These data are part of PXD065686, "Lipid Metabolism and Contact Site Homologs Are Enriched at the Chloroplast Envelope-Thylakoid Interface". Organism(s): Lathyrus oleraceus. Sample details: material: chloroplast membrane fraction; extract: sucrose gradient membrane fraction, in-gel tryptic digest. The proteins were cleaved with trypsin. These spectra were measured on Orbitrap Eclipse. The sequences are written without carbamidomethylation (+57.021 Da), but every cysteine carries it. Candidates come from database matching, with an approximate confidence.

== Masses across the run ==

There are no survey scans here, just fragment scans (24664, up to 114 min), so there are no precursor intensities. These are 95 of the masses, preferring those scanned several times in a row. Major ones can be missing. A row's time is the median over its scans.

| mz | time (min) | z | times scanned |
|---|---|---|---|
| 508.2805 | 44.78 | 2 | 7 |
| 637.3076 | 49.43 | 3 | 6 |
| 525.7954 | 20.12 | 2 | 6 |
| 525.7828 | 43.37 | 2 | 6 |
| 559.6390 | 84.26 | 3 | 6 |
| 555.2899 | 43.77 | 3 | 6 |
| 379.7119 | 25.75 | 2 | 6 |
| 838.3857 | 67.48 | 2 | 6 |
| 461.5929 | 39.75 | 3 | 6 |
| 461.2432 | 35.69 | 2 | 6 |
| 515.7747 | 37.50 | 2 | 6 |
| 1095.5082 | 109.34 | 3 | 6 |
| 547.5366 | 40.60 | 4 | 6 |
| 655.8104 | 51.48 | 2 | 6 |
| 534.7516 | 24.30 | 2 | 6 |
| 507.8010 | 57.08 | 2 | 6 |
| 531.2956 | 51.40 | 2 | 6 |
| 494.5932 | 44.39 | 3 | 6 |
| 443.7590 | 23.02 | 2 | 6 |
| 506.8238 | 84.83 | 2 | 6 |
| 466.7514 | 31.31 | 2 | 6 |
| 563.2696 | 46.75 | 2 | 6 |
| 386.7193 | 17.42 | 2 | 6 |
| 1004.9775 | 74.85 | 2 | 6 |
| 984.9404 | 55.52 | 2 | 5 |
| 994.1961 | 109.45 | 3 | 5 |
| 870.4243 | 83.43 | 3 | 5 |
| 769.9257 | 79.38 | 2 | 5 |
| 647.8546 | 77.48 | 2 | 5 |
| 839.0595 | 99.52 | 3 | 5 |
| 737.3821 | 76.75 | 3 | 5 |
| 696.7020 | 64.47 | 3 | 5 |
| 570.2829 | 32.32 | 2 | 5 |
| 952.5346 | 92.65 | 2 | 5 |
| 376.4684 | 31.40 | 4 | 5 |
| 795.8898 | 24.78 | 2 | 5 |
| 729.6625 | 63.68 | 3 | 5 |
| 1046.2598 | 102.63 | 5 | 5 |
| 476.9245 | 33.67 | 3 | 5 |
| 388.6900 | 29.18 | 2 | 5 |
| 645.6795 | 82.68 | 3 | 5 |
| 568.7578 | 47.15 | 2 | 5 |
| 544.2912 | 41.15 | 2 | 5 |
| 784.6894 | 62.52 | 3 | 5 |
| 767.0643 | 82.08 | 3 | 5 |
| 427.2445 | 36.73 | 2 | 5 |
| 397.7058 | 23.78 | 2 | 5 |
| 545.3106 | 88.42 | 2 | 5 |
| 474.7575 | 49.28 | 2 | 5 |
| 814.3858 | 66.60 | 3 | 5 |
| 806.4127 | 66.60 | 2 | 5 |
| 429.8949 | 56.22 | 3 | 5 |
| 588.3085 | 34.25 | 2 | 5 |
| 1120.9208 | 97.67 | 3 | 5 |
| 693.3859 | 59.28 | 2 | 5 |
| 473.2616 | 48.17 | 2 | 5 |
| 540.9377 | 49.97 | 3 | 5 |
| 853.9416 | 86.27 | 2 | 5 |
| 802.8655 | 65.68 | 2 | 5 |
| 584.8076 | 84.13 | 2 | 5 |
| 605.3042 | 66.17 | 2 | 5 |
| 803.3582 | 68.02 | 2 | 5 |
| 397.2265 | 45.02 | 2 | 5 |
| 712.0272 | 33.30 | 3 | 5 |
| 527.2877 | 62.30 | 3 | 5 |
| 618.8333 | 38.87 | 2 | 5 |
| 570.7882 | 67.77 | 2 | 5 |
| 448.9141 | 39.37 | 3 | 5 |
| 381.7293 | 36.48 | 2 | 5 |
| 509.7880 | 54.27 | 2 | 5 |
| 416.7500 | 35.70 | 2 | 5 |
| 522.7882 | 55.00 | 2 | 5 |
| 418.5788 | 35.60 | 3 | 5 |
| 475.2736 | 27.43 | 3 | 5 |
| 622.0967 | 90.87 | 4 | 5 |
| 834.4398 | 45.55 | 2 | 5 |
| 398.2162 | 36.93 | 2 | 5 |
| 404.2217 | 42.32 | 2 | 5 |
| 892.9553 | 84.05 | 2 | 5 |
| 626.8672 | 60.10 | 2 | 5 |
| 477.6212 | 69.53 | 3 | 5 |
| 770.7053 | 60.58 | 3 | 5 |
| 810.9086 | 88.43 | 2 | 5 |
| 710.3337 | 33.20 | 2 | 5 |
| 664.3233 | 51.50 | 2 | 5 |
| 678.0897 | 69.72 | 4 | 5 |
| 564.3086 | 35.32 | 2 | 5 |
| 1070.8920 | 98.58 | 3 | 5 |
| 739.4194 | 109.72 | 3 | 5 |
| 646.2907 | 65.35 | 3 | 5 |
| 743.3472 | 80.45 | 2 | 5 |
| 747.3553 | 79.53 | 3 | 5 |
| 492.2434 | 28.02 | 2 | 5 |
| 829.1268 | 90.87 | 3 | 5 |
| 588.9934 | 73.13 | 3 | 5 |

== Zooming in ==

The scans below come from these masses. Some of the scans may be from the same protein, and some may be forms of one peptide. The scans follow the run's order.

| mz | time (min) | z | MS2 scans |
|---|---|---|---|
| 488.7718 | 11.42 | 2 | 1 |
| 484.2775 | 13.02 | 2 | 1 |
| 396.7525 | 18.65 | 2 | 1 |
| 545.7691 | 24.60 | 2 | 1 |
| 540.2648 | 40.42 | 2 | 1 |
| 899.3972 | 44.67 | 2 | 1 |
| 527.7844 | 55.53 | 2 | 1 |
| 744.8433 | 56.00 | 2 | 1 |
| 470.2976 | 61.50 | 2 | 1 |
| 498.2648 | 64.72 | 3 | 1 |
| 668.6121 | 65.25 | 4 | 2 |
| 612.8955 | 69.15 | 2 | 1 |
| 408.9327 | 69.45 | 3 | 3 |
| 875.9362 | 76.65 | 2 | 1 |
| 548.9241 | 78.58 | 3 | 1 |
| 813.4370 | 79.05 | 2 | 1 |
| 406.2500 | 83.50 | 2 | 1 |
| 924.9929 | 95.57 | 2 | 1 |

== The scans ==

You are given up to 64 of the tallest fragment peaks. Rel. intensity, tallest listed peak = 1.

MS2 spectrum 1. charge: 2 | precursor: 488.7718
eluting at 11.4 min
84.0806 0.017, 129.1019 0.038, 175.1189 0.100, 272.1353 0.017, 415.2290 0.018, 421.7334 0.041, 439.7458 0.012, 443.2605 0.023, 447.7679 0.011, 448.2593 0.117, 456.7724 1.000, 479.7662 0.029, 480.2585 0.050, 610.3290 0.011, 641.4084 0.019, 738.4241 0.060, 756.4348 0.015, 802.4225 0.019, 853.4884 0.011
Candidates, best first:
1) RDAAM(ox)LKR	fairly confident
Source protein: Small ribosomal subunit protein uS2c (rps2, P08241)
Marked peaks:
175.1189 → y1
272.1353 → b2
802.4225 → b7
641.4084 → y6-CH4SO
756.4348 → y7-CH4SO
610.3290 → b6-CH4SO
738.4241 → b7-CH4SO
456.7724 → p-CH4SO(2+)
479.7662 → p-H2O(2+)
480.2585 → p-NH3(2+)
84.0806 → immonium K-NH3

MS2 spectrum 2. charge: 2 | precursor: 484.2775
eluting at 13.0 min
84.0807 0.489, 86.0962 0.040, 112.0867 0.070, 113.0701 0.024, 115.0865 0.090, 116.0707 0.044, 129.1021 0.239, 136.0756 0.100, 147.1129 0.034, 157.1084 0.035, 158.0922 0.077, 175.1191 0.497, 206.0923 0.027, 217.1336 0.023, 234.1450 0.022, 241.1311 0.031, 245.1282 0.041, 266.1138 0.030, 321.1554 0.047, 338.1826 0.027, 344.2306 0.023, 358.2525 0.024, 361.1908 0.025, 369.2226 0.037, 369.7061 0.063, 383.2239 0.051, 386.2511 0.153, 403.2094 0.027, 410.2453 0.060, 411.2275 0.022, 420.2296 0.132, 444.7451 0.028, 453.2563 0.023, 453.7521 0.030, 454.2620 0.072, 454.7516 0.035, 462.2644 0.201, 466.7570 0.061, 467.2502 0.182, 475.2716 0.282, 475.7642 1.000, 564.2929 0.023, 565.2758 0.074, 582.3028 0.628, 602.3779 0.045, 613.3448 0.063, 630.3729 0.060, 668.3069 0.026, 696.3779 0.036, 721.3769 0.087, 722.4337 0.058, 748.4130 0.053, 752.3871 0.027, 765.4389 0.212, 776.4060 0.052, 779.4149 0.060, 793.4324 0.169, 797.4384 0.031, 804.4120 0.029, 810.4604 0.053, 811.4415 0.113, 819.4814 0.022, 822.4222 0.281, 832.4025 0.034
Candidates, best first:
1) KTRPFYR	confident
Source protein: Beta-glucosidase-like sfr2 (KIW84_040807, A0A9D4X830)
Marked peaks:
175.1191 → y1
338.1826 → y2
582.3028 → y4
369.7061 → y5(2+)
420.2296 → y6(2+)
386.2511 → b3
630.3729 → b5
793.4324 → b6
157.1084 → y1-H2O
158.0922 → y1-NH3
321.1554 → y2-NH3
564.2929 → y4-H2O
565.2758 → y4-NH3
721.3769 → y5-NH3
361.1908 → y5-NH3(2+)
822.4222 → y6-NH3
411.2275 → y6-H2O(2+)
369.2226 → b3-NH3
613.3448 → b5-NH3
776.4060 → b6-NH3
358.2525 → a3
602.3779 → a5
765.4389 → a6
475.2716 → p-H2O(2+)
475.7642 → p-NH3(2+)
217.1336 → int(PF-CO)
245.1282 → int(PF)
84.0807 → immonium K-NH3
112.0867 → immonium R-NH3
136.0756 → immonium Y

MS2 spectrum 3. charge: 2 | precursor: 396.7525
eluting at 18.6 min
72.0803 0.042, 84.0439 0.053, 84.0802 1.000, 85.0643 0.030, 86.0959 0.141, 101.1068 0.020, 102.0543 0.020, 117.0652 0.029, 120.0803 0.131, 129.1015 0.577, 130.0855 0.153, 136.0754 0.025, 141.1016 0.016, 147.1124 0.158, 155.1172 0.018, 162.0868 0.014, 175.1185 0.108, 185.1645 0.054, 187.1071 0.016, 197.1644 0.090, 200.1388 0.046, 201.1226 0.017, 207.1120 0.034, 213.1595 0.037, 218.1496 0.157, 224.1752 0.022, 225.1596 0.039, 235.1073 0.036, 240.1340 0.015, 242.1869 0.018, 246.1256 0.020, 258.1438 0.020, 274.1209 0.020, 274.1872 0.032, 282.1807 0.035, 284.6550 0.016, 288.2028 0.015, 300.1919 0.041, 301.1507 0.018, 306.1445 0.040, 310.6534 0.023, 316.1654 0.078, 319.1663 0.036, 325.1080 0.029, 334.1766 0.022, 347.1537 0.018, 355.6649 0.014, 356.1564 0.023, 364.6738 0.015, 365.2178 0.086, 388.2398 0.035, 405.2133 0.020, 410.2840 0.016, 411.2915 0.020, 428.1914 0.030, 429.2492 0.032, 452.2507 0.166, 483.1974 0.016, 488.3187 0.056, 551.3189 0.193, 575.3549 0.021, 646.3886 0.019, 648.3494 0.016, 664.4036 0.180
Candidates, best first:
1) KLVSFAK	confident
Source protein: chlorophyll(ide) b reductase (KIW84_044602, A0A9D5AQL5)
Marked peaks:
147.1124 → y1
218.1496 → y2
365.2178 → y3
452.2507 → y4
551.3189 → y5
664.4036 → y6
242.1869 → b2
575.3549 → b5
646.3886 → b6
129.1015 → y1-H2O
130.0855 → y1-NH3
200.1388 → y2-H2O
201.1226 → y2-NH3
224.1752 → b2-H2O
225.1596 → b2-NH3
101.1068 → a1
388.2398 → p-NH3(2+)
282.1807 → int(LVS-H2O)
300.1919 → int(LVS)
306.1445 → int(SFA)
316.1654 → int(VSF-H2O)
334.1766 → int(VSF)
405.2133 → int(VSFA)
72.0803 → immonium V
84.0802 → immonium K-NH3
86.0959 → immonium L/I
120.0803 → immonium F

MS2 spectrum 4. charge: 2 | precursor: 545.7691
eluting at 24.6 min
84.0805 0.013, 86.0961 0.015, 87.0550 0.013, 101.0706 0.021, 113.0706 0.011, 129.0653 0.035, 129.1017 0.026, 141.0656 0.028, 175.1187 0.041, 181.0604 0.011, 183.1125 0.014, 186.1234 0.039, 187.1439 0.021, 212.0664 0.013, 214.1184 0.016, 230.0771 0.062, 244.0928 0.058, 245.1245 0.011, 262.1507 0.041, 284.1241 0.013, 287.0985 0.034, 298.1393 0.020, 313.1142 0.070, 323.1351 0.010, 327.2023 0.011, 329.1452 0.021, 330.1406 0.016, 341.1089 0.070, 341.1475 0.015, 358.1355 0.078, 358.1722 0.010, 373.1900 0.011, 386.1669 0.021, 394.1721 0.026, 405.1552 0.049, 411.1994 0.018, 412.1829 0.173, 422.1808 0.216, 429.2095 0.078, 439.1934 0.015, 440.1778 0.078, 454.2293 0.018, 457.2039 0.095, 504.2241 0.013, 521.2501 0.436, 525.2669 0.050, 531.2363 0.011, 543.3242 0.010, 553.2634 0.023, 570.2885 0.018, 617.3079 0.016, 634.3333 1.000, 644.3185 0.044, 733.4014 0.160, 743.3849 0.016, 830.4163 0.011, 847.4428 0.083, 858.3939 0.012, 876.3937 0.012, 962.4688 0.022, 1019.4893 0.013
Candidates, best first:
1) AGDNVLVCSR	confident
Source protein: chlorophyll(ide) b reductase (KIW84_044602, A0A9D5AQL5)
Marked peaks:
175.1187 → y1
262.1507 → y2
422.1808 → y3
521.2501 → y4
634.3333 → y5
733.4014 → y6
847.4428 → y7
962.4688 → y8
1019.4893 → y9
129.0653 → b2
244.0928 → b3
358.1355 → b4
457.2039 → b5
570.2885 → b6
245.1245 → y2-NH3
405.1552 → y3-NH3
504.2241 → y4-NH3
617.3079 → y5-NH3
830.4163 → y7-NH3
341.1089 → b4-NH3
439.1934 → b5-H2O
440.1778 → b5-NH3
553.2634 → b6-NH3
101.0706 → a2
330.1406 → a4
429.2095 → a5
186.1234 → int(NV-CO)
214.1184 → int(NV)
230.0771 → int(DN)
287.0985 → int(GDN)
327.2023 → int(NVL)
329.1452 → int(DNV)
373.1900 → int(LVC)
386.1669 → int(GDNV)
86.0961 → immonium L/I
87.0550 → immonium N

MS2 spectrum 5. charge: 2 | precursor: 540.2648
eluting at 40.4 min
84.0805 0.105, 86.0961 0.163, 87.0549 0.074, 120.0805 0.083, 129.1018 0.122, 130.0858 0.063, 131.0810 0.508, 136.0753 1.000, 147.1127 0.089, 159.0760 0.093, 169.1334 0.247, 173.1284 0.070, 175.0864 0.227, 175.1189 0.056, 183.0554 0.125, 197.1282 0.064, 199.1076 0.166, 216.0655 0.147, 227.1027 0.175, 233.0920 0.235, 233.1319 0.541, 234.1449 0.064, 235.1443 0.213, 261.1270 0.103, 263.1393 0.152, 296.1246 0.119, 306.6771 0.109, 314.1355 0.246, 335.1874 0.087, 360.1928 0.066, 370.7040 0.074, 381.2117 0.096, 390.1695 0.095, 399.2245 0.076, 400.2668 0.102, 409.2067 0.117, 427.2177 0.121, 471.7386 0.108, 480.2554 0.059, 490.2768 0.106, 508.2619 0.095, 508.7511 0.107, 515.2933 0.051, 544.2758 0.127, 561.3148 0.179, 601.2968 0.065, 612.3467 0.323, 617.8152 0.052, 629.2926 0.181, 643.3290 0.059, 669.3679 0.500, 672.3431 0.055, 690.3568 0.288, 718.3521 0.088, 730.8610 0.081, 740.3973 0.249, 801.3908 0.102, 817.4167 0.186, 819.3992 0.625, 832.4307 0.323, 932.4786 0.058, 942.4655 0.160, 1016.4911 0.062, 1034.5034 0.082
Candidates, best first:
1) M(ox)IEEAARPF	confident
Source protein: Inactive shikimate kinase like 1, chloroplastic (KIW84_012463, A0A9D5GWM5)
Marked peaks:
263.1393 → y2
490.2768 → y4
561.3148 → y5
690.3568 → y6
819.3992 → y7
932.4786 → y8
261.1270 → b2
390.1695 → b3
672.3431 → y6-H2O
801.3908 → y7-H2O
197.1282 → b2-CH4SO
233.1319 → a2
508.2619 → p-CH4SO(2+)
86.0961 → immonium L/I
120.0805 → immonium F

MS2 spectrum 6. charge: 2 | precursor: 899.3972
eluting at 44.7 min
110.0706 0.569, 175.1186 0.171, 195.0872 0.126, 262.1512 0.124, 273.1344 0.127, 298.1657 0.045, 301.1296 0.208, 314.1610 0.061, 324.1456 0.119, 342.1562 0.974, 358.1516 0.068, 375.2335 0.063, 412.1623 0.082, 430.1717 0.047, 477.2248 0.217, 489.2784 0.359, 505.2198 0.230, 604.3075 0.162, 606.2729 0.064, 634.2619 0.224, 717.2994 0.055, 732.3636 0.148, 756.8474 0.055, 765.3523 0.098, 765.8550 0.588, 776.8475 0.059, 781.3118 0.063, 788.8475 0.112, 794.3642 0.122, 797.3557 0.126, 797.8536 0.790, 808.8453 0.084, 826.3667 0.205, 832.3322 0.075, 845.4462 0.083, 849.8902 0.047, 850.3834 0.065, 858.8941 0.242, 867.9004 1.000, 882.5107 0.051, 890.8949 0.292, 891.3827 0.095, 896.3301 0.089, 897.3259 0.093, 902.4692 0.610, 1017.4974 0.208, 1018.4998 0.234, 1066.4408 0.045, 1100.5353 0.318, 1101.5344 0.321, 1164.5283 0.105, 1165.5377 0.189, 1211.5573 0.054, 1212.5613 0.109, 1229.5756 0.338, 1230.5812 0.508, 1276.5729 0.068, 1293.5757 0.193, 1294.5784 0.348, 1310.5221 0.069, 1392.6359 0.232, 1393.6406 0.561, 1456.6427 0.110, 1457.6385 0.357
Candidates, best first:
1) FGHYEM(ox)DGLQDNLSR	confident
Source protein: Beta-glucosidase-like sfr2 (KIW84_040807, A0A9D4X830)
Marked peaks:
175.1186 → y1
262.1512 → y2
375.2335 → y3
489.2784 → y4
604.3075 → y5
732.3636 → y6
845.4462 → y7
902.4692 → y8
1017.4974 → y9
1164.5283 → y10
1293.5757 → y11
1456.6427 → y12
797.3557 → y13(2+)
342.1562 → b3
505.2198 → b4
634.2619 → b5
896.3301 → b7
1066.4408 → b9
1100.5353 → y10-CH4SO
1229.5756 → y11-CH4SO
1392.6359 → y12-CH4SO
765.3523 → y13-CH4SO(2+)
788.8475 → y13-NH3(2+)
324.1456 → b3-H2O
717.2994 → b6-CH4SO
832.3322 → b7-CH4SO
314.1610 → a3
477.2248 → a4
890.8949 → p-NH3(2+)
358.1516 → int(GHY)
412.1623 → int(HYE-H2O)
430.1717 → int(HYE)
110.0706 → immonium H
897.3259 → b7 M+1
1018.4998 → y9 M+1
1101.5344 → y10-CH4SO M+1
1230.5812 → y11-CH4SO M+1

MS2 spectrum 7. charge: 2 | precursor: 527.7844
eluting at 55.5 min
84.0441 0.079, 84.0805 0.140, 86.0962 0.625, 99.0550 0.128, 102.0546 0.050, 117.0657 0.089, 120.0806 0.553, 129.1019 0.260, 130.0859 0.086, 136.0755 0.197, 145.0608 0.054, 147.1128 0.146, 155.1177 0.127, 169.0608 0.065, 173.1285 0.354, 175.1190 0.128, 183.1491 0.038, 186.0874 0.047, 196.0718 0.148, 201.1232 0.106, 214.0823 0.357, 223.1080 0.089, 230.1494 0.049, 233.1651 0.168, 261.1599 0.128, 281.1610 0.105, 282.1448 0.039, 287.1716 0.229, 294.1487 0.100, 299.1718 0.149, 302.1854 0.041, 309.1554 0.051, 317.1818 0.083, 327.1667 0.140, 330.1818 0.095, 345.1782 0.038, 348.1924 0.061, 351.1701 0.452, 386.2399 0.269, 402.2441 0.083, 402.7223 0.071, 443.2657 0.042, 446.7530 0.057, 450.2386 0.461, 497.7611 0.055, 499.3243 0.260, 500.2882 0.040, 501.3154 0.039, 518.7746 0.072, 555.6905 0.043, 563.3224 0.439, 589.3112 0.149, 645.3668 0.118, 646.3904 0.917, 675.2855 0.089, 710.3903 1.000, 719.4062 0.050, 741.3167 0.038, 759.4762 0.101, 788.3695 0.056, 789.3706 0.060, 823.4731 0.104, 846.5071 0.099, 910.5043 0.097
Candidates, best first:
1) GSSIFLVGM(ox)K	confident
Source protein: Inactive shikimate kinase like 1, chloroplastic (KIW84_012463, A0A9D5GWM5)
Marked peaks:
147.1128 → y1
294.1487 → y2
351.1701 → y3
450.2386 → y4
563.3224 → y5
710.3903 → y6
823.4731 → y7
910.5043 → y8
145.0608 → b2
345.1782 → b4
129.1019 → y1-H2O
130.0859 → y1-NH3
230.1494 → y2-CH4SO
287.1716 → y3-CH4SO
386.2399 → y4-CH4SO
499.3243 → y5-CH4SO
646.3904 → y6-CH4SO
759.4762 → y7-CH4SO
846.5071 → y8-CH4SO
446.7530 → y8-H2O(2+)
214.0823 → b3-H2O
327.1667 → b4-H2O
117.0657 → a2
317.1818 → a4
518.7746 → p-H2O(2+)
173.1285 → int(SI-CO)
201.1232 → int(SI)
233.1651 → int(IF-CO)
261.1599 → int(IF)
330.1818 → int(SIF-H2O)
348.1924 → int(SIF)
84.0805 → immonium K-NH3
86.0962 → immonium L/I
120.0806 → immonium F

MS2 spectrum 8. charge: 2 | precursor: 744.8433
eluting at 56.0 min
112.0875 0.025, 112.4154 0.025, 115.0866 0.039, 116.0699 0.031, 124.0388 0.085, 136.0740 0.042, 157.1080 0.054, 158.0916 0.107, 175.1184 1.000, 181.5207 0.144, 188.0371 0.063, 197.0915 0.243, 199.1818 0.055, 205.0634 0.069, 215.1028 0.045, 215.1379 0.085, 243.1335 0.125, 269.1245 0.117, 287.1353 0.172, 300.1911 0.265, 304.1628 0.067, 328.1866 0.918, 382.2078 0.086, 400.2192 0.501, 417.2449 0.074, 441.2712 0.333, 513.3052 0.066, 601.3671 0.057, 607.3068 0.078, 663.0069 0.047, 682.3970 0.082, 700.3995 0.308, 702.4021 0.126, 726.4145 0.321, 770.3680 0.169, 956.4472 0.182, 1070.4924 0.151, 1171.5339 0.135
Candidates, best first:
1) GM(ox)LTNWYTTETR	confident
Source protein: Small ribosomal subunit protein uS2c (rps2, P08241)
Marked peaks:
175.1184 → y1
607.3068 → y5
770.3680 → y6
956.4472 → y7
1070.4924 → y8
1171.5339 → y9
205.0634 → b2
157.1080 → y1-H2O
158.0916 → y1-NH3
112.0875 → immonium R-NH3
136.0740 → immonium Y

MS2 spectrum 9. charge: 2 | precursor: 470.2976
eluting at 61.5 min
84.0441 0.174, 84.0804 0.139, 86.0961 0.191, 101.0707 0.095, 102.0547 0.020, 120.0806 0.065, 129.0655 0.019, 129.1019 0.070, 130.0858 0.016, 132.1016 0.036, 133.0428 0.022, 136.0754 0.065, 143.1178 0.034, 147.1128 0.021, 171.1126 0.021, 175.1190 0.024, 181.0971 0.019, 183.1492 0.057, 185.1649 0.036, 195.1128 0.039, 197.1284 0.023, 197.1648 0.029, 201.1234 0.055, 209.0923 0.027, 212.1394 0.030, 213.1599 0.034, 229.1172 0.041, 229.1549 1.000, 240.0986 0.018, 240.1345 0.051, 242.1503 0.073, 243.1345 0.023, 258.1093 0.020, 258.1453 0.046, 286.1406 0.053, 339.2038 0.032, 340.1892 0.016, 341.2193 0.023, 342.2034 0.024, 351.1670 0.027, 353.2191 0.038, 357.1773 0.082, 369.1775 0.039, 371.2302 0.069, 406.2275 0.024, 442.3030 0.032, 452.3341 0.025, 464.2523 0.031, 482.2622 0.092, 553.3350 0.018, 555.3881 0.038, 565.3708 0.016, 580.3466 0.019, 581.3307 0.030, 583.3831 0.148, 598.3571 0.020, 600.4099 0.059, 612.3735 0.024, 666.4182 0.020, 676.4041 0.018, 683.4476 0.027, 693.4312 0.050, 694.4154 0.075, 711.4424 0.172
Candidates, best first:
1) KELVLQPL	confident
Source protein: Beta-glucosidase-like sfr2 (KIW84_040807, A0A9D4X830)
Marked peaks:
132.1016 → y1
229.1549 → y2
258.1453 → b2
371.2302 → b3
583.3831 → b5
711.4424 → b6
339.2038 → y3-H2O
340.1892 → y3-NH3
240.1345 → b2-H2O
353.2191 → b3-H2O
565.3708 → b5-H2O
693.4312 → b6-H2O
694.4154 → b6-NH3
555.3881 → a5
683.4476 → a6
185.1649 → int(LV-CO)
213.1599 → int(LV)
242.1503 → int(LQ)
243.1345 → int(EL)
341.2193 → int(VLQ)
342.2034 → int(ELV)
84.0441 → immonium E-H2O
84.0804 → immonium K-NH3
86.0961 → immonium L/I
101.0707 → immonium Q
102.0547 → immonium E

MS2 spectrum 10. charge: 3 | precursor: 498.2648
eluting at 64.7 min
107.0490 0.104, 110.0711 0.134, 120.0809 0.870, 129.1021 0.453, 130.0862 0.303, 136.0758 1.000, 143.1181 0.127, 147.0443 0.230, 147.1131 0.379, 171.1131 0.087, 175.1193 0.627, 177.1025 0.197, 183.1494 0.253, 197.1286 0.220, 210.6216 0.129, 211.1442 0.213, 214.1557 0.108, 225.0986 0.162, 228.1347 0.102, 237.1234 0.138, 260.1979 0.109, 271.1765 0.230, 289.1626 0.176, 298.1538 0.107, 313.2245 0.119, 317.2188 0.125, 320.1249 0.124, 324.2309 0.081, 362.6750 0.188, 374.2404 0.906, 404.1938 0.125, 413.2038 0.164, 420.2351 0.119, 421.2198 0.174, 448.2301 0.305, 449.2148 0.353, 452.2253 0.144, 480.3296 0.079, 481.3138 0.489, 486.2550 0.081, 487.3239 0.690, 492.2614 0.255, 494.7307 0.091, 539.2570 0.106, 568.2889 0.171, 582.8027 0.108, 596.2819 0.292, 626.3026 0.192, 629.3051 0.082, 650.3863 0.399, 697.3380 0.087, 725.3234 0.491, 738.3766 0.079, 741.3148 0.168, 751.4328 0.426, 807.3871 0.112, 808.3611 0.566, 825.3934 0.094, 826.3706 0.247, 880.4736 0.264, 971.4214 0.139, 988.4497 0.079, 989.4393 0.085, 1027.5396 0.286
Candidates, best first:
1) QLSHFETYLGGIK	confident
Source protein: Small ribosomal subunit protein uS2c (rps2, P08241)
Marked peaks:
147.1131 → y1
260.1979 → y2
317.2188 → y3
374.2404 → y4
487.3239 → y5
650.3863 → y6
751.4328 → y7
880.4736 → y8
1027.5396 → y9
582.8027 → y10(2+)
129.1021 → y1-H2O
130.0862 → y1-NH3
448.2301 → b4-H2O
449.2148 → b4-NH3
596.2819 → b5-NH3
298.1538 → b5-H2O(2+)
725.3234 → b6-NH3
362.6750 → b6-H2O(2+)
825.3934 → b7-H2O
826.3706 → b7-NH3
413.2038 → b7-H2O(2+)
988.4497 → b8-H2O
989.4393 → b8-NH3
494.7307 → b8-H2O(2+)
214.1557 → a2
492.2614 → p-H2O(3+)
143.1181 → int(LG-CO)
171.1131 → int(LG)
225.0986 → int(SH)
228.1347 → int(LGG)
110.0711 → immonium H
120.0809 → immonium F
136.0758 → immonium Y

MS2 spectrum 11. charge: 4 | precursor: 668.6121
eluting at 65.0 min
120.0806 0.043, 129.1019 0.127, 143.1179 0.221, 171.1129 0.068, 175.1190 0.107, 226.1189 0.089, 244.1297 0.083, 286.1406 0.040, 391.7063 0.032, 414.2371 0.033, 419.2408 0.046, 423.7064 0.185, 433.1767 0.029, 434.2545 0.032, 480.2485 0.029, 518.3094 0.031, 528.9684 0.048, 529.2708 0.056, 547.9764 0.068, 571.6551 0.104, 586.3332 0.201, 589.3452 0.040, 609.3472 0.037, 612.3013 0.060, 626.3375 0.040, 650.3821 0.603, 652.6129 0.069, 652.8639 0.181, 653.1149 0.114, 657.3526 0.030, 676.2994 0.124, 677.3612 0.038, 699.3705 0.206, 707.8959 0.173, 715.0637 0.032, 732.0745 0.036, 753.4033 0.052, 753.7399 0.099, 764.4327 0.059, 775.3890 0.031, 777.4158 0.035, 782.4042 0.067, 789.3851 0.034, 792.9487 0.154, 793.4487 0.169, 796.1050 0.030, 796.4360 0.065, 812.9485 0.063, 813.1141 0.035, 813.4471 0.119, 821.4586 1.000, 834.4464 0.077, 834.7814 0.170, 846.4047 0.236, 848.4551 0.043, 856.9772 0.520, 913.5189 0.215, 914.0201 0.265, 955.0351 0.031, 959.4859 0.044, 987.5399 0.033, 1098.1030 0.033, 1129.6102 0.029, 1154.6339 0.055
Candidates, best first:
1) AVDKN(deam)GLM(ox)LAGGLDKPIQRPYIER	confident
Source protein: Beta-glucosidase-like sfr2 (KIW84_040807, A0A9D4X830)
Marked peaks:
175.1190 → y1
677.3612 → y5
586.3332 → y9(2+)
650.3821 → y10(2+)
707.8959 → y11(2+)
764.4327 → y12(2+)
792.9487 → y13(2+)
528.9684 → y13(3+)
821.4586 → y14(2+)
547.9764 → y14(3+)
856.9772 → y15(2+)
571.6551 → y15(3+)
913.5189 → y16(2+)
609.3472 → y16(3+)
715.0637 → y19(3+)
1129.6102 → y20(2+)
753.4033 → y20(3+)
796.1050 → y21(3+)
834.4464 → y22(3+)
171.1129 → b2
286.1406 → b3
414.2371 → b4
699.3705 → b7
846.4047 → b8
423.7064 → b8(2+)
959.4859 → b9
480.2485 → b9(2+)
1154.6339 → y9-NH3
812.9485 → y14-NH3(2+)
782.4042 → b8-CH4SO
143.1179 → a2
652.6129 → p-CH4SO(4+)
244.1297 → int(DK)
433.1767 → int(N(deam)GLM(ox))
652.8639 → p-CH4SO(4+) M+1
653.1149 → p-CH4SO(4+) M+2
753.7399 → y20(3+) M+1
793.4487 → y13(2+) M+1
796.4360 → y21(3+) M+1
813.4471 → y14-NH3(2+) M+1
834.7814 → y22(3+) M+1
914.0201 → y16(2+) M+1

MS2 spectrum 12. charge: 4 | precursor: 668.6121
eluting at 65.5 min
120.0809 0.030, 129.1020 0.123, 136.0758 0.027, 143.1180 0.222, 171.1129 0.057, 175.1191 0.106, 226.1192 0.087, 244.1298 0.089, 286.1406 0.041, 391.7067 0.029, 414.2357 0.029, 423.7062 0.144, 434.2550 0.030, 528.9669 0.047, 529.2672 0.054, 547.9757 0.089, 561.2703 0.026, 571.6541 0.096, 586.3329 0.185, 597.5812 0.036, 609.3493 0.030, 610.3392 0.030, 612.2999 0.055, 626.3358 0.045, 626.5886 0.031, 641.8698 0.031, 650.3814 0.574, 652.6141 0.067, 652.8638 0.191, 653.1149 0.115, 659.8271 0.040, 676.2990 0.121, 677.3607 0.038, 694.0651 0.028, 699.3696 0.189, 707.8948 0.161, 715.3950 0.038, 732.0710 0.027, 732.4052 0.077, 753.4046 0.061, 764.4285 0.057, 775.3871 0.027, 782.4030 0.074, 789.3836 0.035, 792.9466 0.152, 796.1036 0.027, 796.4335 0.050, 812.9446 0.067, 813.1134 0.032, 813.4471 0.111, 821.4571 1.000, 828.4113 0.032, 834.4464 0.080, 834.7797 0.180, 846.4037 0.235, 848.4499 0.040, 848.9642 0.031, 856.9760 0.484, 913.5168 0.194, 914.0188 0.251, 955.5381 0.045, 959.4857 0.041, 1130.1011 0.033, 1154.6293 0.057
Same precursor as scan 11 and at about the same time. The peaks in common include that scan's y14(3+), y15(2+), y15(3+), y16(2+), y16(3+), y20(3+), y21(3+) and y22(3+).
Candidates, best first:
1) AVDKN(deam)GLM(ox)LAGGLDKPIQRPYIER	confident
Source protein: Beta-glucosidase-like sfr2 (KIW84_040807, A0A9D4X830)
Marked peaks:
175.1191 → y1
677.3607 → y5
586.3329 → y9(2+)
650.3814 → y10(2+)
707.8948 → y11(2+)
792.9466 → y13(2+)
528.9669 → y13(3+)
821.4571 → y14(2+)
547.9757 → y14(3+)
856.9760 → y15(2+)
571.6541 → y15(3+)
913.5168 → y16(2+)
609.3493 → y16(3+)
753.4046 → y20(3+)
796.1036 → y21(3+)
834.4464 → y22(3+)
171.1129 → b2
286.1406 → b3
414.2357 → b4
529.2672 → b5
699.3696 → b7
846.4037 → b8
423.7062 → b8(2+)
959.4857 → b9
1154.6293 → y9-NH3
641.8698 → y10-NH3(2+)
812.9446 → y14-NH3(2+)
782.4030 → b8-CH4SO
143.1180 → a2
652.6141 → p-CH4SO(4+)
244.1298 → int(DK)
136.0758 → immonium Y
652.8638 → p-CH4SO(4+) M+1
653.1149 → p-CH4SO(4+) M+2
796.4335 → y21(3+) M+1
813.4471 → y14-NH3(2+) M+1
834.7797 → y22(3+) M+1
914.0188 → y16(2+) M+1

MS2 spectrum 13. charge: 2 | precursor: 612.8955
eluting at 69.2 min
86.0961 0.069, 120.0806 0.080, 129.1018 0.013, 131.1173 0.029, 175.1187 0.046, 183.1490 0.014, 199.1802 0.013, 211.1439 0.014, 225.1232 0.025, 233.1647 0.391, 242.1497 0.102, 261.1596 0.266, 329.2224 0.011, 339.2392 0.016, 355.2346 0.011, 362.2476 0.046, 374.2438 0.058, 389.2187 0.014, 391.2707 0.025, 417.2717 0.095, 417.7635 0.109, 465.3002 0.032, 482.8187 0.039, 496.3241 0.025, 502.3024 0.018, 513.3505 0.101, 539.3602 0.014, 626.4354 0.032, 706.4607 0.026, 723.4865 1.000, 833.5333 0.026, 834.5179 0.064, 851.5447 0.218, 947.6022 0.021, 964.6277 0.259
Candidates, best first:
1) FIIQPLPLKR	confident
Source protein: Beta-glucosidase-like sfr2 (KIW84_040807, A0A9D4X830)
Marked peaks:
175.1187 → y1
513.3505 → y4
626.4354 → y5
723.4865 → y6
362.2476 → y6(2+)
851.5447 → y7
964.6277 → y8
482.8187 → y8(2+)
539.3602 → y9(2+)
261.1596 → b2
374.2438 → b3
502.3024 → b4
496.3241 → y4-NH3
706.4607 → y6-NH3
834.5179 → y7-NH3
417.7635 → y7-NH3(2+)
947.6022 → y8-NH3
233.1647 → a2
183.1490 → int(PL-CO)
211.1439 → int(PL)
242.1497 → int(IQ)
339.2392 → int(PLK)
355.2346 → int(IIQ)
86.0961 → immonium L/I
120.0806 → immonium F

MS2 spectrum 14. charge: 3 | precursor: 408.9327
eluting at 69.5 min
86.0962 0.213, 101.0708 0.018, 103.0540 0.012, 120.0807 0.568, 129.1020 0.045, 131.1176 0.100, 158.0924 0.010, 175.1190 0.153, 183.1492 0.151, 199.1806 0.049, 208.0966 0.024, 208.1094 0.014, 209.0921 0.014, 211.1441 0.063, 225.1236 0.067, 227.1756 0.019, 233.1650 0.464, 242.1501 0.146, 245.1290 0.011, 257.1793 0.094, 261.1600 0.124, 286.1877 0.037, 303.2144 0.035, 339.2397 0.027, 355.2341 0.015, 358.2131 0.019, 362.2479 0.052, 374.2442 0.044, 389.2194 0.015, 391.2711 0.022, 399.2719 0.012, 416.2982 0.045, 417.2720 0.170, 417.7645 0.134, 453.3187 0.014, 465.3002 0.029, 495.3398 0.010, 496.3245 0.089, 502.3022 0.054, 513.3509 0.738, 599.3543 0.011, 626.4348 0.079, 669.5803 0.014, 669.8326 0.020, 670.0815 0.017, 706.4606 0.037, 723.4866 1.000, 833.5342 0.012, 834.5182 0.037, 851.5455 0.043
The same neutral mass as scan 13, at another charge and at about the same time. The peaks in common include that scan's b3, b4, y1, y4, y5, y6, y6(2+) and y7.
Candidates, best first:
1) FIIQPLPLKR	confident
Source protein: Beta-glucosidase-like sfr2 (KIW84_040807, A0A9D4X830)
Marked peaks:
175.1190 → y1
303.2144 → y2
416.2982 → y3
513.3509 → y4
257.1793 → y4(2+)
626.4348 → y5
723.4866 → y6
362.2479 → y6(2+)
851.5455 → y7
261.1600 → b2
374.2442 → b3
502.3022 → b4
599.3543 → b5
158.0924 → y1-NH3
286.1877 → y2-NH3
399.2719 → y3-NH3
495.3398 → y4-H2O
496.3245 → y4-NH3
706.4606 → y6-NH3
834.5182 → y7-NH3
417.7645 → y7-NH3(2+)
233.1650 → a2
183.1492 → int(PL-CO)
199.1806 → int(II-CO)
211.1441 → int(PL)
227.1756 → int(II)
242.1501 → int(IQ)
339.2397 → int(PLK)
355.2341 → int(IIQ)
86.0962 → immonium L/I
101.0708 → immonium Q
120.0807 → immonium F

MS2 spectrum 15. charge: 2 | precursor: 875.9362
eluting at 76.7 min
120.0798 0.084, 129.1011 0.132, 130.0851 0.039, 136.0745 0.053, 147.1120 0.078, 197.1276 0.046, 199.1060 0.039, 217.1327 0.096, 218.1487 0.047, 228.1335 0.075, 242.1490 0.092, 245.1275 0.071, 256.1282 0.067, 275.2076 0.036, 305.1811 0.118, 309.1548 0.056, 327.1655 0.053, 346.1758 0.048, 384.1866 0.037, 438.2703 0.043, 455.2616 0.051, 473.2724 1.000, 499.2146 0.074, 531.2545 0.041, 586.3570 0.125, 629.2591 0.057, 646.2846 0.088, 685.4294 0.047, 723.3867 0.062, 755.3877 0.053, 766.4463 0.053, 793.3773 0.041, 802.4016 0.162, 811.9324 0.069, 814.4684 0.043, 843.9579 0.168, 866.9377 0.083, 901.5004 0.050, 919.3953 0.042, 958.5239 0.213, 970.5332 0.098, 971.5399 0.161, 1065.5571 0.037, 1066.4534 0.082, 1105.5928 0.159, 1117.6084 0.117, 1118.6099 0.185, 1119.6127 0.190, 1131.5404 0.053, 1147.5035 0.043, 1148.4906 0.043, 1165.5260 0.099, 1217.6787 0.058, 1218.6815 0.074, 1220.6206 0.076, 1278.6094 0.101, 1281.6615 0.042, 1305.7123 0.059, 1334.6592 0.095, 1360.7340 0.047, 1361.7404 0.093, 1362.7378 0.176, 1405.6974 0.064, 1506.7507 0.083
Candidates, best first:
1) FPTANDFGSEVIPASAK	confident
Source protein: Glucose-1-phosphate adenylyltransferase (KIW84_040216, A0A9D5AJT3)
Marked peaks:
147.1120 → y1
218.1487 → y2
305.1811 → y3
473.2724 → y5
586.3570 → y6
685.4294 → y7
814.4684 → y8
901.5004 → y9
958.5239 → y10
1105.5928 → y11
1220.6206 → y12
1334.6592 → y13
1405.6974 → y14
1506.7507 → y15
802.4016 → y16(2+)
245.1275 → b2
346.1758 → b3
531.2545 → b5
646.2846 → b6
1066.4534 → b10
1165.5260 → b11
1278.6094 → b12
129.1011 → y1-H2O
130.0851 → y1-NH3
455.2616 → y5-H2O
629.2591 → b6-NH3
919.3953 → b9-H2O
1147.5035 → b11-H2O
1148.4906 → b11-NH3
217.1327 → a2
866.9377 → p-H2O(2+)
199.1060 → int(PT)
256.1282 → int(PAS)
327.1655 → int(PASA)
384.1866 → int(PTAN)
499.2146 → int(PTAND)
120.0798 → immonium F
Probable second peptide in the scan: GALM(ox)GSVFGFGTGLYKK [z=2] - b3 242.1490, y2 275.2076, y3 438.2703, y7 766.4463, y9 970.5332, y10 1117.6084, y13 1360.7340

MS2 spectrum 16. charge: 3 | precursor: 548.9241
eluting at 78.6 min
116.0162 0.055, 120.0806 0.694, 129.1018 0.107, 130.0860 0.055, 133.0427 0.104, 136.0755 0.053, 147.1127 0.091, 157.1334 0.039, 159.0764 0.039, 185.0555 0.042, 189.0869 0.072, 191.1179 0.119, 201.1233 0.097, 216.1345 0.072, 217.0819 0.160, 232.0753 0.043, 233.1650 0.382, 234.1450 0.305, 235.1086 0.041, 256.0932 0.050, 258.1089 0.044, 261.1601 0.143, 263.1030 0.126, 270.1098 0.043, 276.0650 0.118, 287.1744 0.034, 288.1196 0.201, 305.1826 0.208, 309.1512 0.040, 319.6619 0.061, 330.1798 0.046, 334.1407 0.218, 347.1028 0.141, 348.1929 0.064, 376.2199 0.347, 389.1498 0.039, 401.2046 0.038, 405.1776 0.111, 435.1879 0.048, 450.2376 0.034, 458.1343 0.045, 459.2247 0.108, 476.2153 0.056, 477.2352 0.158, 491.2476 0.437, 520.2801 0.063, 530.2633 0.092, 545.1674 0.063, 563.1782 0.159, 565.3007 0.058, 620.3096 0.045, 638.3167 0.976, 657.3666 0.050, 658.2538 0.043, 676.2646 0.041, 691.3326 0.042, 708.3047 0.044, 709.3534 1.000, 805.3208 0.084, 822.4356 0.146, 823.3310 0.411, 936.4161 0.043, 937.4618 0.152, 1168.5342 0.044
Candidates, best first:
1) FLSEACDLAFDAASK	confident
Source protein: Small ribosomal subunit protein uS2c (rps2, P08241)
Marked peaks:
147.1127 → y1
234.1450 → y2
305.1826 → y3
376.2199 → y4
491.2476 → y5
638.3167 → y6
319.6619 → y6(2+)
709.3534 → y7
822.4356 → y8
937.4618 → y9
1168.5342 → y11
261.1601 → b2
348.1929 → b3
477.2352 → b4
708.3047 → b6
823.3310 → b7
936.4161 → b8
129.1018 → y1-H2O
130.0860 → y1-NH3
216.1345 → y2-H2O
287.1744 → y3-H2O
620.3096 → y6-H2O
330.1798 → b3-H2O
459.2247 → b4-H2O
530.2633 → b5-H2O
805.3208 → b7-H2O
233.1650 → a2
159.0764 → int(AS)
189.0869 → int(SE-CO)
201.1233 → int(LS)
217.0819 → int(SE)
232.0753 → int(AC)
235.1086 → int(FD-CO)
258.1089 → int(DAA)
263.1030 → int(FD)
270.1098 → int(SEA-H2O)
276.0650 → int(CD)
288.1196 → int(SEA)
334.1407 → int(AFD)
347.1028 → int(ACD)
389.1498 → int(CDL)
401.2046 → int(LSEA)
405.1776 → int(AFDA)
120.0806 → immonium F
133.0427 → immonium C(cam)

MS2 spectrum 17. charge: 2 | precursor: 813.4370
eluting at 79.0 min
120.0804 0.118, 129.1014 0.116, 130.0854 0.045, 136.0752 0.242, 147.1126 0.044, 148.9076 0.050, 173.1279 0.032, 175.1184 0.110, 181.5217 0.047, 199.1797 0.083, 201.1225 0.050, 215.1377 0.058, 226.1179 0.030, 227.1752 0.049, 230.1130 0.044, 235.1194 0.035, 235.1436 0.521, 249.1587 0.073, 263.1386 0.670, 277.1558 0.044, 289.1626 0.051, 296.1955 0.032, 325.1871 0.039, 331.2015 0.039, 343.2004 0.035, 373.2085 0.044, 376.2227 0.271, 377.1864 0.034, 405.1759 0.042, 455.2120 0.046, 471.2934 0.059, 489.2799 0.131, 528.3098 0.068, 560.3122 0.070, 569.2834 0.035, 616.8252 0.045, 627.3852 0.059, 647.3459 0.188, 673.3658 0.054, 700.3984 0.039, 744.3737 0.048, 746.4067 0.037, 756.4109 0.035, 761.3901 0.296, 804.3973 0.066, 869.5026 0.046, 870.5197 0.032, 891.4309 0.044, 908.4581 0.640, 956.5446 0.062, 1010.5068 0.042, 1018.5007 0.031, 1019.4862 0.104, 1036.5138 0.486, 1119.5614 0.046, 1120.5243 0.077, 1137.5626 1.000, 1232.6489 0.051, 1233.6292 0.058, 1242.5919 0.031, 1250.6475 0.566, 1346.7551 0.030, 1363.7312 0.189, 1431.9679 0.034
Candidates, best first:
1) VYILTQFNSASLNR	confident
Source protein: Glucose-1-phosphate adenylyltransferase (KIW84_040216, A0A9D5AJT3)
Marked peaks:
175.1184 → y1
289.1626 → y2
489.2799 → y4
560.3122 → y5
647.3459 → y6
761.3901 → y7
908.4581 → y8
1036.5138 → y9
1137.5626 → y10
569.2834 → y10(2+)
1250.6475 → y11
1363.7312 → y12
263.1386 → b2
376.2227 → b3
891.4309 → y8-NH3
1018.5007 → y9-H2O
1019.4862 → y9-NH3
1233.6292 → y11-NH3
616.8252 → y11-H2O(2+)
673.3658 → y12-H2O(2+)
471.2934 → b4-H2O
700.3984 → b6-H2O
235.1436 → a2
173.1279 → int(SL-CO)
199.1797 → int(IL-CO)
201.1225 → int(SL)
215.1377 → int(LT)
227.1752 → int(IL)
230.1130 → int(TQ)
249.1587 → int(YI-CO)
277.1558 → int(YI)
120.0804 → immonium F
136.0752 → immonium Y

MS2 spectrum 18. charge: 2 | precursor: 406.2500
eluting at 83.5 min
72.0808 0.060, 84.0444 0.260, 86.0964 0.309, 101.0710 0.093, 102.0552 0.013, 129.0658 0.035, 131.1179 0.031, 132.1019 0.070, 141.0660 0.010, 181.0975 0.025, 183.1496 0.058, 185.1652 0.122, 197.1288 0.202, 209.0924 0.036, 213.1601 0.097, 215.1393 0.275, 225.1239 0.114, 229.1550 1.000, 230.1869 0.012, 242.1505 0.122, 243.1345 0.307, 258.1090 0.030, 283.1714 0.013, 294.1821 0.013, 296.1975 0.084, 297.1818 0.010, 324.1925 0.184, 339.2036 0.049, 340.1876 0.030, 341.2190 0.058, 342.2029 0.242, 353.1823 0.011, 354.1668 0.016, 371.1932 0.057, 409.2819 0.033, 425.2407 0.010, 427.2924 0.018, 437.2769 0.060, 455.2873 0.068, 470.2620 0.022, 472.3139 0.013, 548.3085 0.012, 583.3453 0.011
Against scan 9, the neutral mass is about 128.10 Da lighter. Recurring here: scan 9's y1 and y2. Moved by the same mass: scan 9's b3 to 243.1345 (b2 here), b5 to 455.2873 (b4 here), b6 to 583.3453 (b5 here).
Candidates, best first:
1) ELVLQPL	confident
Source protein: Beta-glucosidase-like sfr2 (KIW84_040807, A0A9D4X830)
Marked peaks:
132.1019 → y1
229.1550 → y2
243.1345 → b2
342.2029 → b3
455.2873 → b4
583.3453 → b5
339.2036 → y3-H2O
340.1876 → y3-NH3
225.1239 → b2-H2O
324.1925 → b3-H2O
437.2769 → b4-H2O
102.0552 → a1
215.1393 → a2
427.2924 → a4
185.1652 → int(LV-CO)
213.1601 → int(LV)
242.1505 → int(LQ)
341.2190 → int(VLQ)
72.0808 → immonium V
84.0444 → immonium E-H2O
86.0964 → immonium L/I
101.0710 → immonium Q

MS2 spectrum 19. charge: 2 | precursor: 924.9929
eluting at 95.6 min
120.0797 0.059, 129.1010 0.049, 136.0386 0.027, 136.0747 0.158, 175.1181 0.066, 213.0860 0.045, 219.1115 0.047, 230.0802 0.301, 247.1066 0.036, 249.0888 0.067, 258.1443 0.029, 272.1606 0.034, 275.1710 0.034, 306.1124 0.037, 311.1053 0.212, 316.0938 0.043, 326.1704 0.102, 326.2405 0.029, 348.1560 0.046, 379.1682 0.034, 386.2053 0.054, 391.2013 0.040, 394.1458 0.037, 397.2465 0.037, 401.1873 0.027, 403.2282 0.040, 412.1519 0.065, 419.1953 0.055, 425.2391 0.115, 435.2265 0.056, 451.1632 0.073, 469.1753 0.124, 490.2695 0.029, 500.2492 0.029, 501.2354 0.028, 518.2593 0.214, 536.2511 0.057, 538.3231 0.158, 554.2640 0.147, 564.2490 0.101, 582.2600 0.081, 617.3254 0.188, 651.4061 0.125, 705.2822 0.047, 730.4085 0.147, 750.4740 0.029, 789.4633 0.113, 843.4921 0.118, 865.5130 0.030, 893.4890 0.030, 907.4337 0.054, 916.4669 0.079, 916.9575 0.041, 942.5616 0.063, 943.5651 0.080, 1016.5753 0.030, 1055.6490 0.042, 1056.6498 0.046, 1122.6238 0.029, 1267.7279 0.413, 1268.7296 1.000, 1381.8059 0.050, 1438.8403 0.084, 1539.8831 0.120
Candidates, best first:
1) YM(ox)TGLPDIVIIVDQQK	confident
Source protein: Small ribosomal subunit protein uS2c (rps2, P08241)
Marked peaks:
275.1710 → y2
403.2282 → y3
518.2593 → y4
617.3254 → y5
730.4085 → y6
843.4921 → y7
942.5616 → y8
1055.6490 → y9
1267.7279 → y11
311.1053 → b2
412.1519 → b3
469.1753 → b4
582.2600 → b5
129.1010 → y1-H2O
258.1443 → y2-NH3
386.2053 → y3-NH3
500.2492 → y4-H2O
501.2354 → y4-NH3
247.1066 → b2-CH4SO
348.1560 → b3-CH4SO
394.1458 → b3-H2O
451.1632 → b4-H2O
564.2490 → b5-H2O
554.2640 → a5
272.1606 → int(TGL)
306.1124 → int(M(ox)TG)
326.1704 → int(LPD)
419.1953 → int(M(ox)TGL)
425.2391 → int(PDIV)
538.3231 → int(PDIVI)
651.4061 → int(PDIVII)
136.0747 → immonium Y
1056.6498 → y9 M+1

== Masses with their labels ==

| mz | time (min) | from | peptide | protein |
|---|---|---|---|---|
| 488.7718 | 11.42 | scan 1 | RDAAM(ox)LKR | rps2 |
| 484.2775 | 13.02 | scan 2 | KTRPFYR | Beta-glucosidase-like sfr2 (A0A9D4X830) |
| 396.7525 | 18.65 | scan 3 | KLVSFAK | chlorophyll(ide) b reductase (A0A9D5AQL5) |
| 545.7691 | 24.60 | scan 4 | AGDNVLVCSR | chlorophyll(ide) b reductase (A0A9D5AQL5) |
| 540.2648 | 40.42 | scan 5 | M(ox)IEEAARPF | Inactive shikimate kinase like 1, chloroplastic (A0A9D5GWM5) |
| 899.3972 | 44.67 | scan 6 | FGHYEM(ox)DGLQDNLSR | Beta-glucosidase-like sfr2 (A0A9D4X830) |
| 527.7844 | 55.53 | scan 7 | GSSIFLVGM(ox)K | Inactive shikimate kinase like 1, chloroplastic (A0A9D5GWM5) |
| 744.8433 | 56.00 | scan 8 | GM(ox)LTNWYTTETR | rps2 |
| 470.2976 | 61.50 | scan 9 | KELVLQPL | Beta-glucosidase-like sfr2 (A0A9D4X830) |
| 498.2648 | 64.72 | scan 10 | QLSHFETYLGGIK | rps2 |
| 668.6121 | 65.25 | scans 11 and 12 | AVDKN(deam)GLM(ox)LAGGLDKPIQRPYIER | Beta-glucosidase-like sfr2 (A0A9D4X830) |
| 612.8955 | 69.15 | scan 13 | FIIQPLPLKR | Beta-glucosidase-like sfr2 (A0A9D4X830) |
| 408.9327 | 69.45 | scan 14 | FIIQPLPLKR | Beta-glucosidase-like sfr2 (A0A9D4X830) |
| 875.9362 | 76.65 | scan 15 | FPTANDFGSEVIPASAK | Glucose-1-phosphate adenylyltransferase (A0A9D5AJT3) |
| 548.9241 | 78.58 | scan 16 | FLSEACDLAFDAASK | rps2 |
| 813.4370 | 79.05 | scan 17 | VYILTQFNSASLNR | Glucose-1-phosphate adenylyltransferase (A0A9D5AJT3) |
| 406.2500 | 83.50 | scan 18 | ELVLQPL | Beta-glucosidase-like sfr2 (A0A9D4X830) |
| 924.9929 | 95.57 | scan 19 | YM(ox)TGLPDIVIIVDQQK | rps2 |

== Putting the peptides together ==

- Scans 1, 8, 10, 16 and 19: 5 peptides of Small ribosomal subunit protein uS2c (rps2, P08241). These scans cover residues 53-67, 103-114 and 136-172 of its 236 residues.
- Scans 2, 6, 9, 11, 12, 13, 14 and 18: 6 peptides of Beta-glucosidase-like sfr2 (KIW84_040807, A0A9D4X830). These scans cover residues 555-585, 589-603, 607-616 and 623-630 of its 630 residues.
- Scans 3 and 4: 2 peptides of chlorophyll(ide) b reductase (KIW84_044602, A0A9D5AQL5). These scans cover residues 108-117 and 153-159 of its 355 residues.
- Scans 5 and 7: 2 peptides of Inactive shikimate kinase like 1, chloroplastic (KIW84_012463, A0A9D5GWM5). These scans cover residues 86-95 and 278-286 of its 286 residues.
- Scans 15 and 17: 2 peptides of Glucose-1-phosphate adenylyltransferase (KIW84_040216, A0A9D5AJT3). These scans cover residues 137-150 and 320-336 of its 521 residues.